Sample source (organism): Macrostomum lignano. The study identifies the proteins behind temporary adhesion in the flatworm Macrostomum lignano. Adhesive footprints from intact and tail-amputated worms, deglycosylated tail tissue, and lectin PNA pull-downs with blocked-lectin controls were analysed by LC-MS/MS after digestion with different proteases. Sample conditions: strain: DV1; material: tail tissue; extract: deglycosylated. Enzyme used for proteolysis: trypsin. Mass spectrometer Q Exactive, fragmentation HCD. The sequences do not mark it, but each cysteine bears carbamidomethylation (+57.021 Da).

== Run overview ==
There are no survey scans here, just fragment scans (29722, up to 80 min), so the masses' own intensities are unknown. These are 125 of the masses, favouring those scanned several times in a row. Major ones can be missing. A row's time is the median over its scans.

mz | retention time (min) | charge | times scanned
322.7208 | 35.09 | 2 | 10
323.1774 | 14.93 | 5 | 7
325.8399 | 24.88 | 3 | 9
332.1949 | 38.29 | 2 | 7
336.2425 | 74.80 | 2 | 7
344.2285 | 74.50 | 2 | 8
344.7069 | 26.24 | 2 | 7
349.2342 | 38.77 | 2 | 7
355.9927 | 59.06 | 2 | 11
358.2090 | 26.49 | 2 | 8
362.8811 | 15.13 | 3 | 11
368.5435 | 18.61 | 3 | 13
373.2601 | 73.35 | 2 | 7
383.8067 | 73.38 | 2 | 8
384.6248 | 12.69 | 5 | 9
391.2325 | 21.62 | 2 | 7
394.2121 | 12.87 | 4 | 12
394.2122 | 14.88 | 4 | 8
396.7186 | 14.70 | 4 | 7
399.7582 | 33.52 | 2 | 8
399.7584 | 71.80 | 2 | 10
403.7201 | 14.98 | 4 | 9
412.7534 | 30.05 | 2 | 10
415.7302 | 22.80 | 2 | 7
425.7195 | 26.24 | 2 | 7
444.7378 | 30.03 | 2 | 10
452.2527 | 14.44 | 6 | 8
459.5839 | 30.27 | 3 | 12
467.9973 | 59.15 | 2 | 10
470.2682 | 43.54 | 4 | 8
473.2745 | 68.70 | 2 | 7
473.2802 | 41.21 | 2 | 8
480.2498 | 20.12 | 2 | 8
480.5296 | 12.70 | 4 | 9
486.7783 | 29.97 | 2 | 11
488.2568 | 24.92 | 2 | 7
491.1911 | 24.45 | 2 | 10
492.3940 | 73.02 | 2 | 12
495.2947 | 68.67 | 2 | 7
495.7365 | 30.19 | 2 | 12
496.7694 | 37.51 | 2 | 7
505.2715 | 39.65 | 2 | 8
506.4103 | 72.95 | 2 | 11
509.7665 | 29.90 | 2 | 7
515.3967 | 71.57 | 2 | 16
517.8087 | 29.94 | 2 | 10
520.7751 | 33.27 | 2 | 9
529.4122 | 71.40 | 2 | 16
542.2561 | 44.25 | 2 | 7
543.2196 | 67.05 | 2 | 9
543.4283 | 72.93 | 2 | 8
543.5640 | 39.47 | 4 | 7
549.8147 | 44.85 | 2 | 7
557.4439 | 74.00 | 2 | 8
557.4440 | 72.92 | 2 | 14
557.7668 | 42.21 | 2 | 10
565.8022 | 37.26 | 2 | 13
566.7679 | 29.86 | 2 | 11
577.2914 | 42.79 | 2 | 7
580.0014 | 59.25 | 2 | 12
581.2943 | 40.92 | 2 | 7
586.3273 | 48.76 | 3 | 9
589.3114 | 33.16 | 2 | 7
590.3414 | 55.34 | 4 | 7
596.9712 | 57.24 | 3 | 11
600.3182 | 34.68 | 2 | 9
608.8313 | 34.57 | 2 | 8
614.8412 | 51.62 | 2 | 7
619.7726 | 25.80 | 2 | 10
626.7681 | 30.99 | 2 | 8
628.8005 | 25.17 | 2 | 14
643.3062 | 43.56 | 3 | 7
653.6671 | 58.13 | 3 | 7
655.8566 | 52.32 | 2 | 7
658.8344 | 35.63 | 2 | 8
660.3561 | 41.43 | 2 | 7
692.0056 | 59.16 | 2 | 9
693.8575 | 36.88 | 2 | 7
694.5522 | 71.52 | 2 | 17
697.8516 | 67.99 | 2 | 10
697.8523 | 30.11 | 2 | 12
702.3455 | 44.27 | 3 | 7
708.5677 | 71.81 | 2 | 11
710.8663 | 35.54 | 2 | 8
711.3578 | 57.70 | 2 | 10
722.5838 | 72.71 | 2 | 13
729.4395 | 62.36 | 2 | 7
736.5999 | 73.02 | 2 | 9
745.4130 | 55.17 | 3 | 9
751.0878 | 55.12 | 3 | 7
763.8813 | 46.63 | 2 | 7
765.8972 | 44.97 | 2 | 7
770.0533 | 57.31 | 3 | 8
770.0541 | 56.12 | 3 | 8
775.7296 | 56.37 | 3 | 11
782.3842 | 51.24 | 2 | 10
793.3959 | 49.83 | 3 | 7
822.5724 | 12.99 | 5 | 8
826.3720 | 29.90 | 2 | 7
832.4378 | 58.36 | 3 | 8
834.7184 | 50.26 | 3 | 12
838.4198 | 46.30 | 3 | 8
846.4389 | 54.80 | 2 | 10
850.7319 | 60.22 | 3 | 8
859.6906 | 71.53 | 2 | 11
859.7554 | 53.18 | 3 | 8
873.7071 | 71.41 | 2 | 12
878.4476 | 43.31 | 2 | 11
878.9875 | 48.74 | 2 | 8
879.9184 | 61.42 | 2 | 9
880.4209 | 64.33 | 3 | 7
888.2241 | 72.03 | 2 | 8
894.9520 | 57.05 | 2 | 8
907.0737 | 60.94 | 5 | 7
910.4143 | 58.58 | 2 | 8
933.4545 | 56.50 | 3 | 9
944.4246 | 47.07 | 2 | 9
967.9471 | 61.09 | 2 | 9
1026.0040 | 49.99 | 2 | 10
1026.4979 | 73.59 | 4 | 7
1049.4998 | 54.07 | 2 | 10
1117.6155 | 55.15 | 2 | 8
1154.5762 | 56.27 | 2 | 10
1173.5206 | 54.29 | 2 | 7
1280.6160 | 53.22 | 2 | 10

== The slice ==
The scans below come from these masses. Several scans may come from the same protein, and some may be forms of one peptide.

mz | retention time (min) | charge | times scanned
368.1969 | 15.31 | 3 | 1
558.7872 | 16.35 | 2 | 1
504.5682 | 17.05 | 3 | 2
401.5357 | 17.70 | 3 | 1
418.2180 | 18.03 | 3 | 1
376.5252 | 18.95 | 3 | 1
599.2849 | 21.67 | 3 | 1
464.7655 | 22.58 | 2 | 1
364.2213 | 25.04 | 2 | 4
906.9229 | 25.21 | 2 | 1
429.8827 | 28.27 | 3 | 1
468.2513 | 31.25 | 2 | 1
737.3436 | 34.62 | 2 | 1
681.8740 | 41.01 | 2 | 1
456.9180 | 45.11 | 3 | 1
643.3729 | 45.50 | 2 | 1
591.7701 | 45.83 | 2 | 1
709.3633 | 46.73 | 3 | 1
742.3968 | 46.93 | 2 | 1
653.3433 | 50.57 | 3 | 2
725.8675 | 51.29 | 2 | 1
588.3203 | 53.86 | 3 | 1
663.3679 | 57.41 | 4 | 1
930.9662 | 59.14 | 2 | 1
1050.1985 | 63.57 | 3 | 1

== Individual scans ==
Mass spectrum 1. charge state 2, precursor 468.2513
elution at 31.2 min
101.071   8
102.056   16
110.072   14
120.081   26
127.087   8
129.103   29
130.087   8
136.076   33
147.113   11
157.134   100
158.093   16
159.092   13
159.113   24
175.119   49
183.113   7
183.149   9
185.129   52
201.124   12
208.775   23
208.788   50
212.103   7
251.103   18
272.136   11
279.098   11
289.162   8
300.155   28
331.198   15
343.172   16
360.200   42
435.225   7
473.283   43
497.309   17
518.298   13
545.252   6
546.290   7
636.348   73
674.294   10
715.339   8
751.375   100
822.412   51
Peptide: LADYLANR
How sure: 99%
Explained peaks: 136.076 (imm Y) | 157.134 (a2) | 158.093 (y1-NH3) | 175.119 (y1) | 185.129 (b2) | 251.103 (internal DY-CO) | 272.136 (y2-NH3) | 279.098 (internal DY) | 289.162 (y2) | 300.155 (b3) | 343.172 (y3-NH3) | 360.200 (y3) | 473.283 (y4) | 636.348 (y5) | 751.375 (y6) | 822.412 (y7)

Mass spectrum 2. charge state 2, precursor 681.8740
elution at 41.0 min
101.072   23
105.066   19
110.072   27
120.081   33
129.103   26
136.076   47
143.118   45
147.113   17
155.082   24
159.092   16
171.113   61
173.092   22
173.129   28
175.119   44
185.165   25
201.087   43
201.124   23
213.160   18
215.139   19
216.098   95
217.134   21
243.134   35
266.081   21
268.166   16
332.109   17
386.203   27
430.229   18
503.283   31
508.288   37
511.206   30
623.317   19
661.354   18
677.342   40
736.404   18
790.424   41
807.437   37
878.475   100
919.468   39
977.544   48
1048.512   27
Peptide: VASQVAALDLGYR
How sure: 99%
Explained peaks: 101.072 (imm Q) | 136.076 (imm Y) | 143.118 (a2) | 171.113 (b2) | 175.119 (y1) | 216.098 (internal SQ) | 386.203 (b4) | 508.288 (y4) | 623.317 (y5) | 736.404 (y6) | 807.437 (y7) | 878.475 (y8) | 977.544 (y9)

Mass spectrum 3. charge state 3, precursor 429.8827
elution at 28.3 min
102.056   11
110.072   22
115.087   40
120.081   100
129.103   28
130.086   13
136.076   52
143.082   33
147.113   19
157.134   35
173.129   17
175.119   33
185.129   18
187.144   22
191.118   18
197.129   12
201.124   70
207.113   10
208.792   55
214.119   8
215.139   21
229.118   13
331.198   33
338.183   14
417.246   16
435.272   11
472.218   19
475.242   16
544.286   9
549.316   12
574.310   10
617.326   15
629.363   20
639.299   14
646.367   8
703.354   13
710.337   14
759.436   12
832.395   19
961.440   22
Peptide: AAALEEEVHYR
How sure: 99%
Explained peaks: 102.056 (imm E) | 110.072 (imm H) | 115.087 (a2) | 136.076 (imm Y) | 143.082 (b2) | 175.119 (y1) | 214.119 (b3) | 338.183 (y2) | 472.218 (y7-H2O²⁺) | 475.242 (y3) | 574.310 (y4) | 703.354 (y5) | 832.395 (y6) | 961.440 (y7)

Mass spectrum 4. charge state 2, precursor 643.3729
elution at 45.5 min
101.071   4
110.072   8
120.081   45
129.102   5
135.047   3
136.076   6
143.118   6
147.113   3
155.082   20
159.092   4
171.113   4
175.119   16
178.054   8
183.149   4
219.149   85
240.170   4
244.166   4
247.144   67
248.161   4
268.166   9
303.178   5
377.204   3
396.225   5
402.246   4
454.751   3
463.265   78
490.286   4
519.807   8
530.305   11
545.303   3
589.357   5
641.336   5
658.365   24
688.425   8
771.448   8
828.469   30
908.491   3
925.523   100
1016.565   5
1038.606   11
Peptide: VGLNDVVVLETK
How sure: 90%
Explained peaks: 129.102 (a2) | 147.113 (y1) | 248.161 (y2) | 377.204 (y3) | 490.286 (y4) | 589.357 (y5) | 688.425 (y6) | 1016.565 (y9)
Likely interfering peptide: FVLPGIQQVQR [z=2] - 175.119 (y1) | 247.144 (b2) | 303.178 (y2) | 402.246 (y3) | 530.305 (y4) | 658.365 (y5) | 771.448 (y6) | 828.469 (y7) | 925.523 (y8) | 1038.606 (y9)

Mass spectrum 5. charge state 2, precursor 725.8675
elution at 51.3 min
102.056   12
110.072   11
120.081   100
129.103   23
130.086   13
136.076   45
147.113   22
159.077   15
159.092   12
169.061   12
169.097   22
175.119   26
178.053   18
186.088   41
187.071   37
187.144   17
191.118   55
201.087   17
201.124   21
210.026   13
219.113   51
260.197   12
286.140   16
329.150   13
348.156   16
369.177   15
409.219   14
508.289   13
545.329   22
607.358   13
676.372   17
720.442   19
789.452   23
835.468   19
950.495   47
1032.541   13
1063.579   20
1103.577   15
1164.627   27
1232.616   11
Peptide: FAEANELMGDIIK
How sure: 99%
Explained peaks: 102.056 (imm E) | 120.081 (imm F) | 129.103 (y1-H2O) | 130.086 (y1-NH3) | 147.113 (y1) | 186.088 (internal AN) | 191.118 (a2) | 201.087 (internal AE) | 219.113 (b2) | 260.197 (y2) | 286.140 (internal GDI) | 348.156 (b3) | 545.329 (y5) | 676.372 (y6) | 789.452 (y7) | 1032.541 (y9) | 1103.577 (y10) | 1232.616 (y11)

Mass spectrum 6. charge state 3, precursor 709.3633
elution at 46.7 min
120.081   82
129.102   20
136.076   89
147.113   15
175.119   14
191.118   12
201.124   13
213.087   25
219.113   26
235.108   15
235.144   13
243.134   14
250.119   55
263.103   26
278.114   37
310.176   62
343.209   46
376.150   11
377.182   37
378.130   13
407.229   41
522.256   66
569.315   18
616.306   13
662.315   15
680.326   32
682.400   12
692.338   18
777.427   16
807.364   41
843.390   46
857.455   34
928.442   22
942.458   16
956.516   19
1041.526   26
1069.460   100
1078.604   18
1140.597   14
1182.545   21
Peptide: FGDQEISDKDVISAALYPR with an M+2 precursor
How sure: 30%
Alternative assignments: anything else, 70%
Explained peaks: 120.081 (imm F) | 136.076 (imm Y) | 175.119 (y1) | 310.176 (y5²⁺) | 777.427 (y7)

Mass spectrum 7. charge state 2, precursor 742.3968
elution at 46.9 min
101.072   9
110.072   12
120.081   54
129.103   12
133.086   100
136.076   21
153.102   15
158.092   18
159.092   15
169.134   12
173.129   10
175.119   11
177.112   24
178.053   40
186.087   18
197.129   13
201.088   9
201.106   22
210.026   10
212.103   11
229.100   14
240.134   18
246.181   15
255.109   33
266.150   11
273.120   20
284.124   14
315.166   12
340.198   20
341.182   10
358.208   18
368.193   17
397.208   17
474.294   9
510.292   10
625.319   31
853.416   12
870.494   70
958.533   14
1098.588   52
Peptide: GSIGAPMPGEILDVK
How sure: 90%
Explained peaks: 129.103 (y1-H2O) | 240.134 (b3-H2O) | 246.181 (y2) | 284.124 (internal PGE) | 315.166 (b4) | 368.193 (b5-H2O) | 397.208 (internal PGEI) | 474.294 (y4) | 510.292 (internal PGEIL) | 625.319 (internal PGEILD) | 870.494 (y8) | 1098.588 (y10)

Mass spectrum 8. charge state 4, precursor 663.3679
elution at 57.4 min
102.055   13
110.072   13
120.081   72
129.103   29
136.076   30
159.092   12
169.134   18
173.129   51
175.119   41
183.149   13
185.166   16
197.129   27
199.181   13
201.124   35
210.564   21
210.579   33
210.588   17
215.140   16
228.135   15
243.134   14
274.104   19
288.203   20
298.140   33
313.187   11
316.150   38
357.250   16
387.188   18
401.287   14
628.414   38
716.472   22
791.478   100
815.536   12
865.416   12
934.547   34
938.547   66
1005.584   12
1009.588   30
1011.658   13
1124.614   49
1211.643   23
Peptide: SVHIDAANGVGAGALAQLAPLLGEHLR
How sure: 60%
Alternative assignments: anything else, 40%
Explained peaks: 102.055 (imm E) | 110.072 (imm H) | 175.119 (y1) | 288.203 (y2) | 865.416 (b9) | 934.547 (y8) | 1005.584 (y9)

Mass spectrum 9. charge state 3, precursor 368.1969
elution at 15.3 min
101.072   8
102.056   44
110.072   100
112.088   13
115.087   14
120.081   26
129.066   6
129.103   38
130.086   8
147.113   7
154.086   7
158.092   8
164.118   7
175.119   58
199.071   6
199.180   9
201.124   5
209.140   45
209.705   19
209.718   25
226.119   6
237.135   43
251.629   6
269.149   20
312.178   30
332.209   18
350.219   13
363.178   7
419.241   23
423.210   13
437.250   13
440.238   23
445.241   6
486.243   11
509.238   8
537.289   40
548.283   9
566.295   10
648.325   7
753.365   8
Peptide: HVLSEPQHR
How sure: 99%
Explained peaks: 101.072 (imm Q) | 102.056 (imm E) | 110.072 (imm H) | 112.088 (imm R-NH3) | 158.092 (y1-NH3) | 175.119 (y1) | 201.124 (internal LS) | 209.140 (a2) | 226.119 (internal PQ) | 237.135 (b2) | 269.149 (y4²⁺) | 312.178 (y2) | 332.209 (b3-H2O) | 350.219 (b3) | 363.178 (internal PQH) | 419.241 (b4-H2O) | 423.210 (y3-NH3) | 437.250 (b4) | 440.238 (y3) | 537.289 (y4) | 548.283 (b5-H2O) | 566.295 (b5) | 648.325 (y5-H2O) | 753.365 (y6)

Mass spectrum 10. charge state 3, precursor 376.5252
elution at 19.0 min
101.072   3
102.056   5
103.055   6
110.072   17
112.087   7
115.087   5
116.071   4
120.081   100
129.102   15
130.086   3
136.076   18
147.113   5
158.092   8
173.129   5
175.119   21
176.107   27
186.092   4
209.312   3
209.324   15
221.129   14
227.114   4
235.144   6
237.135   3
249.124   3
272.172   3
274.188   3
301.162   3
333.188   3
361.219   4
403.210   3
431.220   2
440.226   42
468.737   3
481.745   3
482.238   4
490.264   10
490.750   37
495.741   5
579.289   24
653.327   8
Peptide: FTGSRPYSGR
How sure: 99%
Explained peaks: 112.087 (imm R-NH3) | 120.081 (imm F) | 136.076 (imm Y) | 158.092 (y1-NH3) | 175.119 (y1) | 221.129 (a2) | 249.124 (b2) | 301.162 (y3-H2O) | 431.220 (y8-H2O²⁺) | 440.226 (y8²⁺) | 481.745 (y9-H2O²⁺) | 482.238 (y4) | 490.750 (y9²⁺) | 579.289 (y5)

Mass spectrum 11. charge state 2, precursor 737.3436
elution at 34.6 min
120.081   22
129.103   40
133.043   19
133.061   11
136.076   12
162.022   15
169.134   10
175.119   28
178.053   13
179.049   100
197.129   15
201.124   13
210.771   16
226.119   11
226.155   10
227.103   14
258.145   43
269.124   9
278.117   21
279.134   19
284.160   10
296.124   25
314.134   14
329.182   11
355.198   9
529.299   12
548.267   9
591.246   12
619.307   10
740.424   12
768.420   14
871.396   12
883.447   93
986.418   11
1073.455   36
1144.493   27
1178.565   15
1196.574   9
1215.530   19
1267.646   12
Peptide: SGLAASDEQEFYR with an M+1 precursor
How sure: 90%
Explained peaks: 120.081 (imm F) | 136.076 (imm Y) | 175.119 (y1) | 258.145 (b3) | 329.182 (b4) | 871.396 (y6) | 986.418 (y7) | 1073.455 (y8) | 1144.493 (y9) | 1215.530 (y10)

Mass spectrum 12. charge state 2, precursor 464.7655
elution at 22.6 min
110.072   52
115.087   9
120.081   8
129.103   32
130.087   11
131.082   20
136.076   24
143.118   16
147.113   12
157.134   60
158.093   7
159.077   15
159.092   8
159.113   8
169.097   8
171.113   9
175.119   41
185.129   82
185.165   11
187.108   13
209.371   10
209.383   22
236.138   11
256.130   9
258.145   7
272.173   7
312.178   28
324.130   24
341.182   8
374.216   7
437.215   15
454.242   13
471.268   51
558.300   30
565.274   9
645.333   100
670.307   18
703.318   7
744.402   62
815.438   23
Peptide: LAVSSPGAAR
How sure: 99%
Explained peaks: 143.118 (internal AV-CO) | 157.134 (a2) | 158.093 (y1-NH3) | 159.113 (internal VS-CO) | 169.097 (internal VS-H2O) | 171.113 (internal AV) | 175.119 (y1) | 185.129 (b2) | 187.108 (internal VS) | 236.138 (y5²⁺) | 258.145 (internal AVS) | 374.216 (y4) | 454.242 (y5-NH3) | 471.268 (y5) | 558.300 (y6) | 645.333 (y7) | 744.402 (y8) | 815.438 (y9)

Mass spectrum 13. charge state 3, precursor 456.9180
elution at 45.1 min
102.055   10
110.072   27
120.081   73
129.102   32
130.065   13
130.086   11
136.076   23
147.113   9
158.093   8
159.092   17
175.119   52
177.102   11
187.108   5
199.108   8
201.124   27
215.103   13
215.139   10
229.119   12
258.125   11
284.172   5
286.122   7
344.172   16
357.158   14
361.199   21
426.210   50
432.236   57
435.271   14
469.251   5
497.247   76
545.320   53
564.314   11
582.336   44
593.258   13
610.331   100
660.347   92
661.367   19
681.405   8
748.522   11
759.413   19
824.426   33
Peptide: RPGDALVDIAWR
How sure: 99%
Explained peaks: 158.093 (y1-NH3) | 159.092 (imm W) | 175.119 (y1) | 187.108 (internal VD-CO) | 201.124 (internal DI-CO) | 215.103 (internal VD) | 229.119 (internal DI) | 258.125 (internal AW) | 344.172 (y2-NH3) | 361.199 (y2) | 426.210 (b4) | 432.236 (y3) | 469.251 (a5) | 497.247 (b5) | 545.320 (y4) | 582.336 (a6) | 610.331 (b6) | 660.347 (y5) | 759.413 (y6) | 824.426 (b8)

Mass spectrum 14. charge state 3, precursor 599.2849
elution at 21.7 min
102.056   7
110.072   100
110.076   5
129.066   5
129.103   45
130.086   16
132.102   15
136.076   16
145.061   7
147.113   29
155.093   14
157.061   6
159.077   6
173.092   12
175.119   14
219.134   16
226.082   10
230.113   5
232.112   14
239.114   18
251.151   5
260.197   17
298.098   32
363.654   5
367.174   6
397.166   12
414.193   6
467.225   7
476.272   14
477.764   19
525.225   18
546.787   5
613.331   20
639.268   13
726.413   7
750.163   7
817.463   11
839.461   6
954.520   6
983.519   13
Peptide: HCVQNSSGAELHSELK
How sure: 99%
Explained peaks: 102.056 (imm E) | 110.072 (imm H) | 129.066 (internal GA) | 129.103 (y1-H2O) | 130.086 (y1-NH3) | 145.061 (internal SG) | 147.113 (y1) | 251.151 (internal LH) | 260.197 (y2) | 298.098 (b2) | 363.654 (b6²⁺) | 397.166 (b3) | 467.225 (internal ELHS) | 476.272 (y4) | 525.225 (b4) | 613.331 (y5) | 639.268 (b5) | 726.413 (y6) | 983.519 (y9)

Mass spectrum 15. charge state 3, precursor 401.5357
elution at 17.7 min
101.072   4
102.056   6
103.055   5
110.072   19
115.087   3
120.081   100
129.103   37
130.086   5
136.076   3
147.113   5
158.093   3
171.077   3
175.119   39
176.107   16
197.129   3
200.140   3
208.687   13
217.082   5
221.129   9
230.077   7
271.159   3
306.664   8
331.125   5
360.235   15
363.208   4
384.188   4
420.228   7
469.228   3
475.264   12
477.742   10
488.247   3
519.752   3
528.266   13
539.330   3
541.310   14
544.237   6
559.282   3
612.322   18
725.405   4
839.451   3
Peptide: FTDNLHDGKR
How sure: 99%
Explained peaks: 110.072 (imm H) | 120.081 (imm F) | 158.093 (y1-NH3) | 175.119 (y1) | 217.082 (internal TD) | 221.129 (a2) | 230.077 (internal DN) | 306.664 (y5²⁺) | 331.125 (internal TDN) | 360.235 (y3) | 363.208 (y6²⁺) | 420.228 (y7²⁺) | 469.228 (y8-NH3²⁺) | 475.264 (y4) | 477.742 (y8²⁺) | 519.752 (y9-NH3²⁺) | 528.266 (y9²⁺) | 612.322 (y5) | 725.405 (y6) | 839.451 (y7)

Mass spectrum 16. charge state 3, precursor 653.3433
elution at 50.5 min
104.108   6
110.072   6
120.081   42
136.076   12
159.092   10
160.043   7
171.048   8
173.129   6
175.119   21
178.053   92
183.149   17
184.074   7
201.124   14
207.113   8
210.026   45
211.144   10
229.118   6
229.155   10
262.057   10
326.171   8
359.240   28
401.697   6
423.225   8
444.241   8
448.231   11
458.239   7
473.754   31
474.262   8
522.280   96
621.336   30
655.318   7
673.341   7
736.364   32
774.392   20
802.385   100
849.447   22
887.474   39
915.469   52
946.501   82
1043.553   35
Peptide: FSGRPGAELPPLDFDALR
How sure: 99%
Explained peaks: 120.081 (imm F) | 175.119 (y1) | 183.149 (internal LP-CO) | 201.124 (internal LD-CO) | 207.113 (a2) | 211.144 (internal LP) | 229.118 (internal LD) | 326.171 (internal PLD) | 359.240 (y3) | 401.697 (b8²⁺) | 423.225 (internal PPLD) | 448.231 (b4) | 458.239 (b9²⁺) | 473.754 (y8²⁺) | 522.280 (y9²⁺) | 621.336 (y5) | 673.341 (b7) | 736.364 (y6) | 774.392 (a8) | 802.385 (b8) | 849.447 (y7) | 887.474 (a9) | 915.469 (b9) | 946.501 (y8) | 1043.553 (y9)

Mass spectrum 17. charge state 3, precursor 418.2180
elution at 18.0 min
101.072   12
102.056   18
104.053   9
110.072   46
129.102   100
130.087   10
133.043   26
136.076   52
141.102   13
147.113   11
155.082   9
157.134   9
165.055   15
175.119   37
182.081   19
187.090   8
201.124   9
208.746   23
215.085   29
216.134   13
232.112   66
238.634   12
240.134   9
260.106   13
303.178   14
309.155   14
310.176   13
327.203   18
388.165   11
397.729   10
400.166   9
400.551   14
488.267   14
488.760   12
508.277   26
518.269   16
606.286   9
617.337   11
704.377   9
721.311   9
Peptide: CVQAASKPTKY
How sure: 99%
Explained peaks: 101.072 (imm Q) | 133.043 (a1) | 136.076 (imm Y) | 182.081 (y1) | 232.112 (a2) | 260.106 (b2) | 310.176 (y2) | 327.203 (internal KPT) | 388.165 (b3) | 397.729 (y7²⁺) | 488.267 (y9-H2O²⁺) | 488.760 (y9-NH3²⁺) | 508.277 (y4)

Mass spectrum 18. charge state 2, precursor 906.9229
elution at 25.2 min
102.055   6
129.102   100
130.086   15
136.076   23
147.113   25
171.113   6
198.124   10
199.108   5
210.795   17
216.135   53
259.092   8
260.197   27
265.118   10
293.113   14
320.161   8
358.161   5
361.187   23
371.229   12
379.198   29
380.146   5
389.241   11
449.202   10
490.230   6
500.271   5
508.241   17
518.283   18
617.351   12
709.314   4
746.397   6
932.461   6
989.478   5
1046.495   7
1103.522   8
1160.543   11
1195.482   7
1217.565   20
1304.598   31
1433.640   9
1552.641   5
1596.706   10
Peptide: unidentified

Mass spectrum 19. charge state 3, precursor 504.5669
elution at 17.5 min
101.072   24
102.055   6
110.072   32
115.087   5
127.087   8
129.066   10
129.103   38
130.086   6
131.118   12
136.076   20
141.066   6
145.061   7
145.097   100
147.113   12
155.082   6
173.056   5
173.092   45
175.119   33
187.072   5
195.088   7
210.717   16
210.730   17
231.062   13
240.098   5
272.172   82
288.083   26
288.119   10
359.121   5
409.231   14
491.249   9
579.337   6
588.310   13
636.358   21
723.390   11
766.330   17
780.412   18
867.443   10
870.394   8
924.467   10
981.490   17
Peptide: TADDGAGGSGSGGLHPR
How sure: 99%
Explained peaks: 101.072 (internal GA-CO) | 110.072 (imm H) | 129.066 (internal GA) | 145.061 (internal GS) | 145.097 (a2) | 155.082 (b2-H2O) | 173.056 (internal DG) | 173.092 (b2) | 175.119 (y1) | 187.072 (internal AD) | 231.062 (internal DD) | 272.172 (y2) | 288.083 (internal DDG) | 288.119 (b3) | 359.121 (internal ADDG) | 409.231 (y3) | 491.249 (y11²⁺) | 579.337 (y5) | 636.358 (y6) | 723.390 (y7) | 780.412 (y8) | 867.443 (y9) | 924.467 (y10) | 981.490 (y11)

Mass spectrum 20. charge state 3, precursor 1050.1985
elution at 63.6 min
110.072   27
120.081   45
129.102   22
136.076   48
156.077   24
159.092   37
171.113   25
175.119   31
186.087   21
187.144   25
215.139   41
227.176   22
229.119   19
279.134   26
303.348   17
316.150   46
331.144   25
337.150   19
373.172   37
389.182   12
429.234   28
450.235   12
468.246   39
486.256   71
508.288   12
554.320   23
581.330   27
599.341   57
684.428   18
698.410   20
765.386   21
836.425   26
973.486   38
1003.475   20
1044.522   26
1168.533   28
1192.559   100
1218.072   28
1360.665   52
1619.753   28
Peptide: LGISDLIVCGLATDVCVGSTAAHAQELGYR with an M+2 precursor
How sure: 90%
Explained peaks: 110.072 (imm H) | 136.076 (imm Y) | 171.113 (b2) | 175.119 (y1) | 227.176 (internal LI) | 229.119 (internal DL) | 316.150 (internal ISD) | 331.144 (internal CGL) | 373.172 (internal GISD) | 429.234 (internal ISDL) | 468.246 (b5-H2O) | 486.256 (b5) | 508.288 (y4) | 581.330 (b6-H2O) | 599.341 (b6) | 765.386 (y6) | 836.425 (y7) | 973.486 (y8) | 1003.475 (y19²⁺) | 1044.522 (y9) | 1168.533 (y22²⁺) | 1218.072 (y23²⁺) | 1360.665 (y13) | 1619.753 (y15)

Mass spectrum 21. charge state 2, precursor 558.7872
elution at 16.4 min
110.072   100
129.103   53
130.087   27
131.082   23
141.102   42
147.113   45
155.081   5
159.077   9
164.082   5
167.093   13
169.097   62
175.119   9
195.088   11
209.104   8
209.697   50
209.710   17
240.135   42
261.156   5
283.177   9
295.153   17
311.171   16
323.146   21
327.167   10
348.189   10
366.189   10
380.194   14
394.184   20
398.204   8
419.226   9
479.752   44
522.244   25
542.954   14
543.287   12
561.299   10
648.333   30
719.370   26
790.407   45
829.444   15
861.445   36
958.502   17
Peptide: SAPAAASAAASNK
How sure: 99%
Explained peaks: 129.103 (y1-H2O) | 130.087 (y1-NH3) | 131.082 (a2) | 141.102 (internal AP-CO) | 147.113 (y1) | 159.077 (b2) | 169.097 (internal AP) | 240.135 (internal APA) | 261.156 (y2) | 311.171 (internal APAA) | 327.167 (b4) | 348.189 (y3) | 380.194 (b5-H2O) | 398.204 (b5) | 419.226 (y4) | 479.752 (y11²⁺) | 543.287 (y6-H2O) | 561.299 (y6) | 648.333 (y7) | 719.370 (y8) | 790.407 (y9) | 861.445 (y10) | 958.502 (y11)

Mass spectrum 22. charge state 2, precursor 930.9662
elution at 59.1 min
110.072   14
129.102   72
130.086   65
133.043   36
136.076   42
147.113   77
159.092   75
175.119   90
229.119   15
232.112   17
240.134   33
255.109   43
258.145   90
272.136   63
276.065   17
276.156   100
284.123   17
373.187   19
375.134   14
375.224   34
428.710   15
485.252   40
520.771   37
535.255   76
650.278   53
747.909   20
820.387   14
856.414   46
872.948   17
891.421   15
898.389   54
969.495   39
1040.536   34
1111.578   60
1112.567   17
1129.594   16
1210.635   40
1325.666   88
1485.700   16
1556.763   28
Peptide: DRPMAWVLAAVDCVEK with an M+1 precursor
How sure: 99%
Explained peaks: 129.102 (y1-H2O) | 130.086 (y1-NH3) | 133.043 (imm C(cam)) | 147.113 (y1) | 159.092 (imm W) | 229.119 (internal VE) | 255.109 (b2-NH3) | 258.145 (y2-H2O) | 272.136 (b2) | 276.065 (internal DC) | 276.156 (y2) | 375.134 (internal VDC) | 375.224 (y3) | 485.252 (b8²⁺) | 520.771 (b9²⁺) | 535.255 (y4) | 650.278 (y5) | 820.387 (y7) | 856.414 (b7) | 872.948 (y15²⁺) | 891.421 (y8) | 969.495 (b8) | 1040.536 (b9) | 1111.578 (b10) | 1210.635 (b11) | 1325.666 (b12) | 1485.700 (b13)

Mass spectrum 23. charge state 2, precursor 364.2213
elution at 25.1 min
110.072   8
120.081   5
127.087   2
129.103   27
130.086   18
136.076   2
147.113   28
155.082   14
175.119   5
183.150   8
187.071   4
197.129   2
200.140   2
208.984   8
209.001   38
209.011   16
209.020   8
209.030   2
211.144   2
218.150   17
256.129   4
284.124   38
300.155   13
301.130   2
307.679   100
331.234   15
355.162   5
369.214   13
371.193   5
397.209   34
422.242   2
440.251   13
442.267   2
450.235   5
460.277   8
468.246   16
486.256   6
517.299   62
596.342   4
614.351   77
Peptide: IPDAALK
How sure: 90%
Alternative assignments: LPDAAIK, 5%
Mass alone cannot separate the I and L versions.
Explained peaks for the leading candidate: 129.103 (y1-H2O) | 130.086 (y1-NH3) | 147.113 (y1) | 183.150 (a2) | 187.071 (internal DA) | 211.144 (b2) | 284.124 (internal PDA) | 307.679 (y6²⁺) | 331.234 (y3) | 355.162 (internal PDAA) | 369.214 (a4) | 371.193 (internal DAAL) | 397.209 (b4) | 440.251 (a5) | 450.235 (b5-H2O) | 468.246 (b5) | 517.299 (y5) | 596.342 (y6-H2O) | 614.351 (y6)

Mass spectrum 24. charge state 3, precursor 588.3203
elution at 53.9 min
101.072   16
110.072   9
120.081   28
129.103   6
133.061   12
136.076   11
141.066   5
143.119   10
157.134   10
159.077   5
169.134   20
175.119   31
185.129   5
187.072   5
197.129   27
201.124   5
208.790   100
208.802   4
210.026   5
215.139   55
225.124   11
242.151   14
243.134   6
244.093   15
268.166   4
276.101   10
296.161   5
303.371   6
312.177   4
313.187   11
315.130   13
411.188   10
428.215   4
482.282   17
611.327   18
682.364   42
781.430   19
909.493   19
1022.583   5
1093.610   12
Peptide: ELADQLALQVAEAVHR
How sure: 99%
Explained peaks: 101.072 (imm Q) | 110.072 (imm H) | 157.134 (internal LA-CO) | 159.077 (internal AD-CO) | 175.119 (y1) | 185.129 (internal LA) | 187.072 (internal AD) | 215.139 (a2) | 225.124 (b2-H2O) | 242.151 (internal QL) | 243.134 (b2) | 244.093 (internal DQ) | 296.161 (b3-H2O) | 312.177 (y2) | 313.187 (internal QLA) | 315.130 (internal ADQ) | 411.188 (b4-H2O) | 428.215 (internal LADQ) | 482.282 (y4) | 611.327 (y5) | 682.364 (y6) | 781.430 (y7) | 909.493 (y8) | 1022.583 (y9) | 1093.610 (y10)

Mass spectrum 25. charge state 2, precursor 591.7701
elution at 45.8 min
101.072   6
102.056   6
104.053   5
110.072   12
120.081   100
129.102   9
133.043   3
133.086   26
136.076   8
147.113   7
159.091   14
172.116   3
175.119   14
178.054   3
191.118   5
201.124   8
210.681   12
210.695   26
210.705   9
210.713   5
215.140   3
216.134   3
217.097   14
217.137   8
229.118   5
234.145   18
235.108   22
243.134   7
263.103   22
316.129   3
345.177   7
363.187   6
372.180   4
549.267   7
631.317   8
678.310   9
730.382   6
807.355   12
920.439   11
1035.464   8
Peptide: FDLEEWESK
How sure: 99%
Explained peaks: 102.056 (imm E) | 120.081 (imm F) | 129.102 (y1-H2O) | 147.113 (y1) | 159.091 (imm W) | 201.124 (internal DL-CO) | 215.140 (internal LE-CO) | 216.134 (y2-H2O) | 229.118 (internal DL) | 234.145 (y2) | 235.108 (a2) | 243.134 (internal LE) | 263.103 (b2) | 316.129 (internal EW) | 345.177 (y3-H2O) | 363.187 (y3) | 549.267 (y4) | 678.310 (y5) | 807.355 (y6) | 920.439 (y7) | 1035.464 (y8)

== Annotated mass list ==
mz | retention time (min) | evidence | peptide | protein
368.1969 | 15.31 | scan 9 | HVLSEPQHR | TOG domain-containing protein (A0A267H7S0)
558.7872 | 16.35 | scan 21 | SAPAAASAAASNK | NADH-ubiquinone oxidoreductase 75 kDa subunit, mitochondrial (A0A267G7E3)
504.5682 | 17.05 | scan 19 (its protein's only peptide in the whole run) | TADDGAGGSGSGGLHPR | U5 small nuclear ribonucleoprotein 200 kDa helicase (A0A267E1C5) (rests on one peptide)
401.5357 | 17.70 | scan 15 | FTDNLHDGKR | NADH-ubiquinone oxidoreductase 75 kDa subunit, mitochondrial (A0A267G7E3)
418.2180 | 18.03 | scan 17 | CVQAASKPTKY | NADH-ubiquinone oxidoreductase 75 kDa subunit, mitochondrial (A0A267G7E3)
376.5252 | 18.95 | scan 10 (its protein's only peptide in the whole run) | FTGSRPYSGR | Alanine--tRNA ligase (A0A1I8HDX4) (rests on one peptide)
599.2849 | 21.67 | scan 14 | HCVQNSSGAELHSELK | nicotinamidase (A0A1I8JJI6)
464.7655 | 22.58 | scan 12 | LAVSSPGAAR | NADH-ubiquinone oxidoreductase 75 kDa subunit, mitochondrial (A0A267G7E3)
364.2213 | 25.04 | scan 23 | IPDAALK | TOG domain-containing protein (A0A267H7S0)
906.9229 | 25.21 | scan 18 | unknown | -
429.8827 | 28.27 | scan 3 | AAALEEEVHYR | UspA domain-containing protein (A0A267GJC1)
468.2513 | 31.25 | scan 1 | LADYLANR | Glutathione transferase (A0A1I8H018)
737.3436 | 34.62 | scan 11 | SGLAASDEQEFYR with an M+1 precursor | Glutathione transferase (A0A1I8H018)
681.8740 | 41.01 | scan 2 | VASQVAALDLGYR | NADH-ubiquinone oxidoreductase 75 kDa subunit, mitochondrial (A0A267G7E3)
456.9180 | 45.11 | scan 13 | RPGDALVDIAWR | UspA domain-containing protein (A0A267GJC1)
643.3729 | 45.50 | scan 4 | VGLNDVVVLETK | nicotinamidase (A0A1I8JJI6)
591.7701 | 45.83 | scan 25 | FDLEEWESK | Glutathione transferase (A0A1I8H018)
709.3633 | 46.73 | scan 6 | FGDQEISDKDVISAALYPR with an M+2 precursor (only a guess) | Pyruvate carboxylase (A0A267EZ96), if the peptide is right
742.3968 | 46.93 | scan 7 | GSIGAPMPGEILDVK | Pyruvate carboxylase (A0A267EZ96)
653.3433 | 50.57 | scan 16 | FSGRPGAELPPLDFDALR | Pyruvate carboxylase (A0A267EZ96)
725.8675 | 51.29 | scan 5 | FAEANELMGDIIK | Pyruvate carboxylase (A0A267EZ96)
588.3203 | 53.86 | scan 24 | ELADQLALQVAEAVHR | Regulator of telomere elongation helicase 1 homolog (A0A1I8I4V1)
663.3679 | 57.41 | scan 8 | SVHIDAANGVGAGALAQLAPLLGEHLR (uncertain) | Regulator of telomere elongation helicase 1 homolog (A0A1I8I4V1), if the peptide is right
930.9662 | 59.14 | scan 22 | DRPMAWVLAAVDCVEK with an M+1 precursor | nicotinamidase (A0A1I8JJI6)
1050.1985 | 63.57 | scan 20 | LGISDLIVCGLATDVCVGSTAAHAQELGYR with an M+2 precursor | nicotinamidase (A0A1I8JJI6)

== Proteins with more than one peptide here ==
- Scans 1, 11 and 25: 3 peptides of Glutathione transferase (A0A1I8H018). These scans cover residues 33-41, 77-89 and 198-205 of its 212 residues.
- Scans 2, 12, 15, 17 and 21: 5 peptides of NADH-ubiquinone oxidoreductase 75 kDa subunit, mitochondrial (BOX15_Mlig014412g2, A0A267G7E3). These scans cover residues 31-43, 165-174, 537-549, 626-635 and 729-739 of its 739 residues.
- Scans 3 and 13: 2 peptides of UspA domain-containing protein (BOX15_Mlig017709g2, A0A267GJC1). These scans cover residues 75-85 and 102-113 of its 173 residues.
- Scans 4, 14, 20 and 22: 4 peptides of nicotinamidase (A0A1I8JJI6). These scans cover residues 178-189, 202-217, 257-286 and 330-345 of its 351 residues.
- Scans 5, 7 and 16: 3 peptides of Pyruvate carboxylase (BOX15_Mlig020473g1, A0A267EZ96). These scans cover residues 908-920, 989-1006 and 1126-1140 of its 1194 residues. Scan 6 may belong here too.
- Scans 9 and 23: 2 peptides of TOG domain-containing protein (BOX15_Mlig013808g1, A0A267H7S0). These scans cover residues 35-41 and 2310-2318 of its 2743 residues.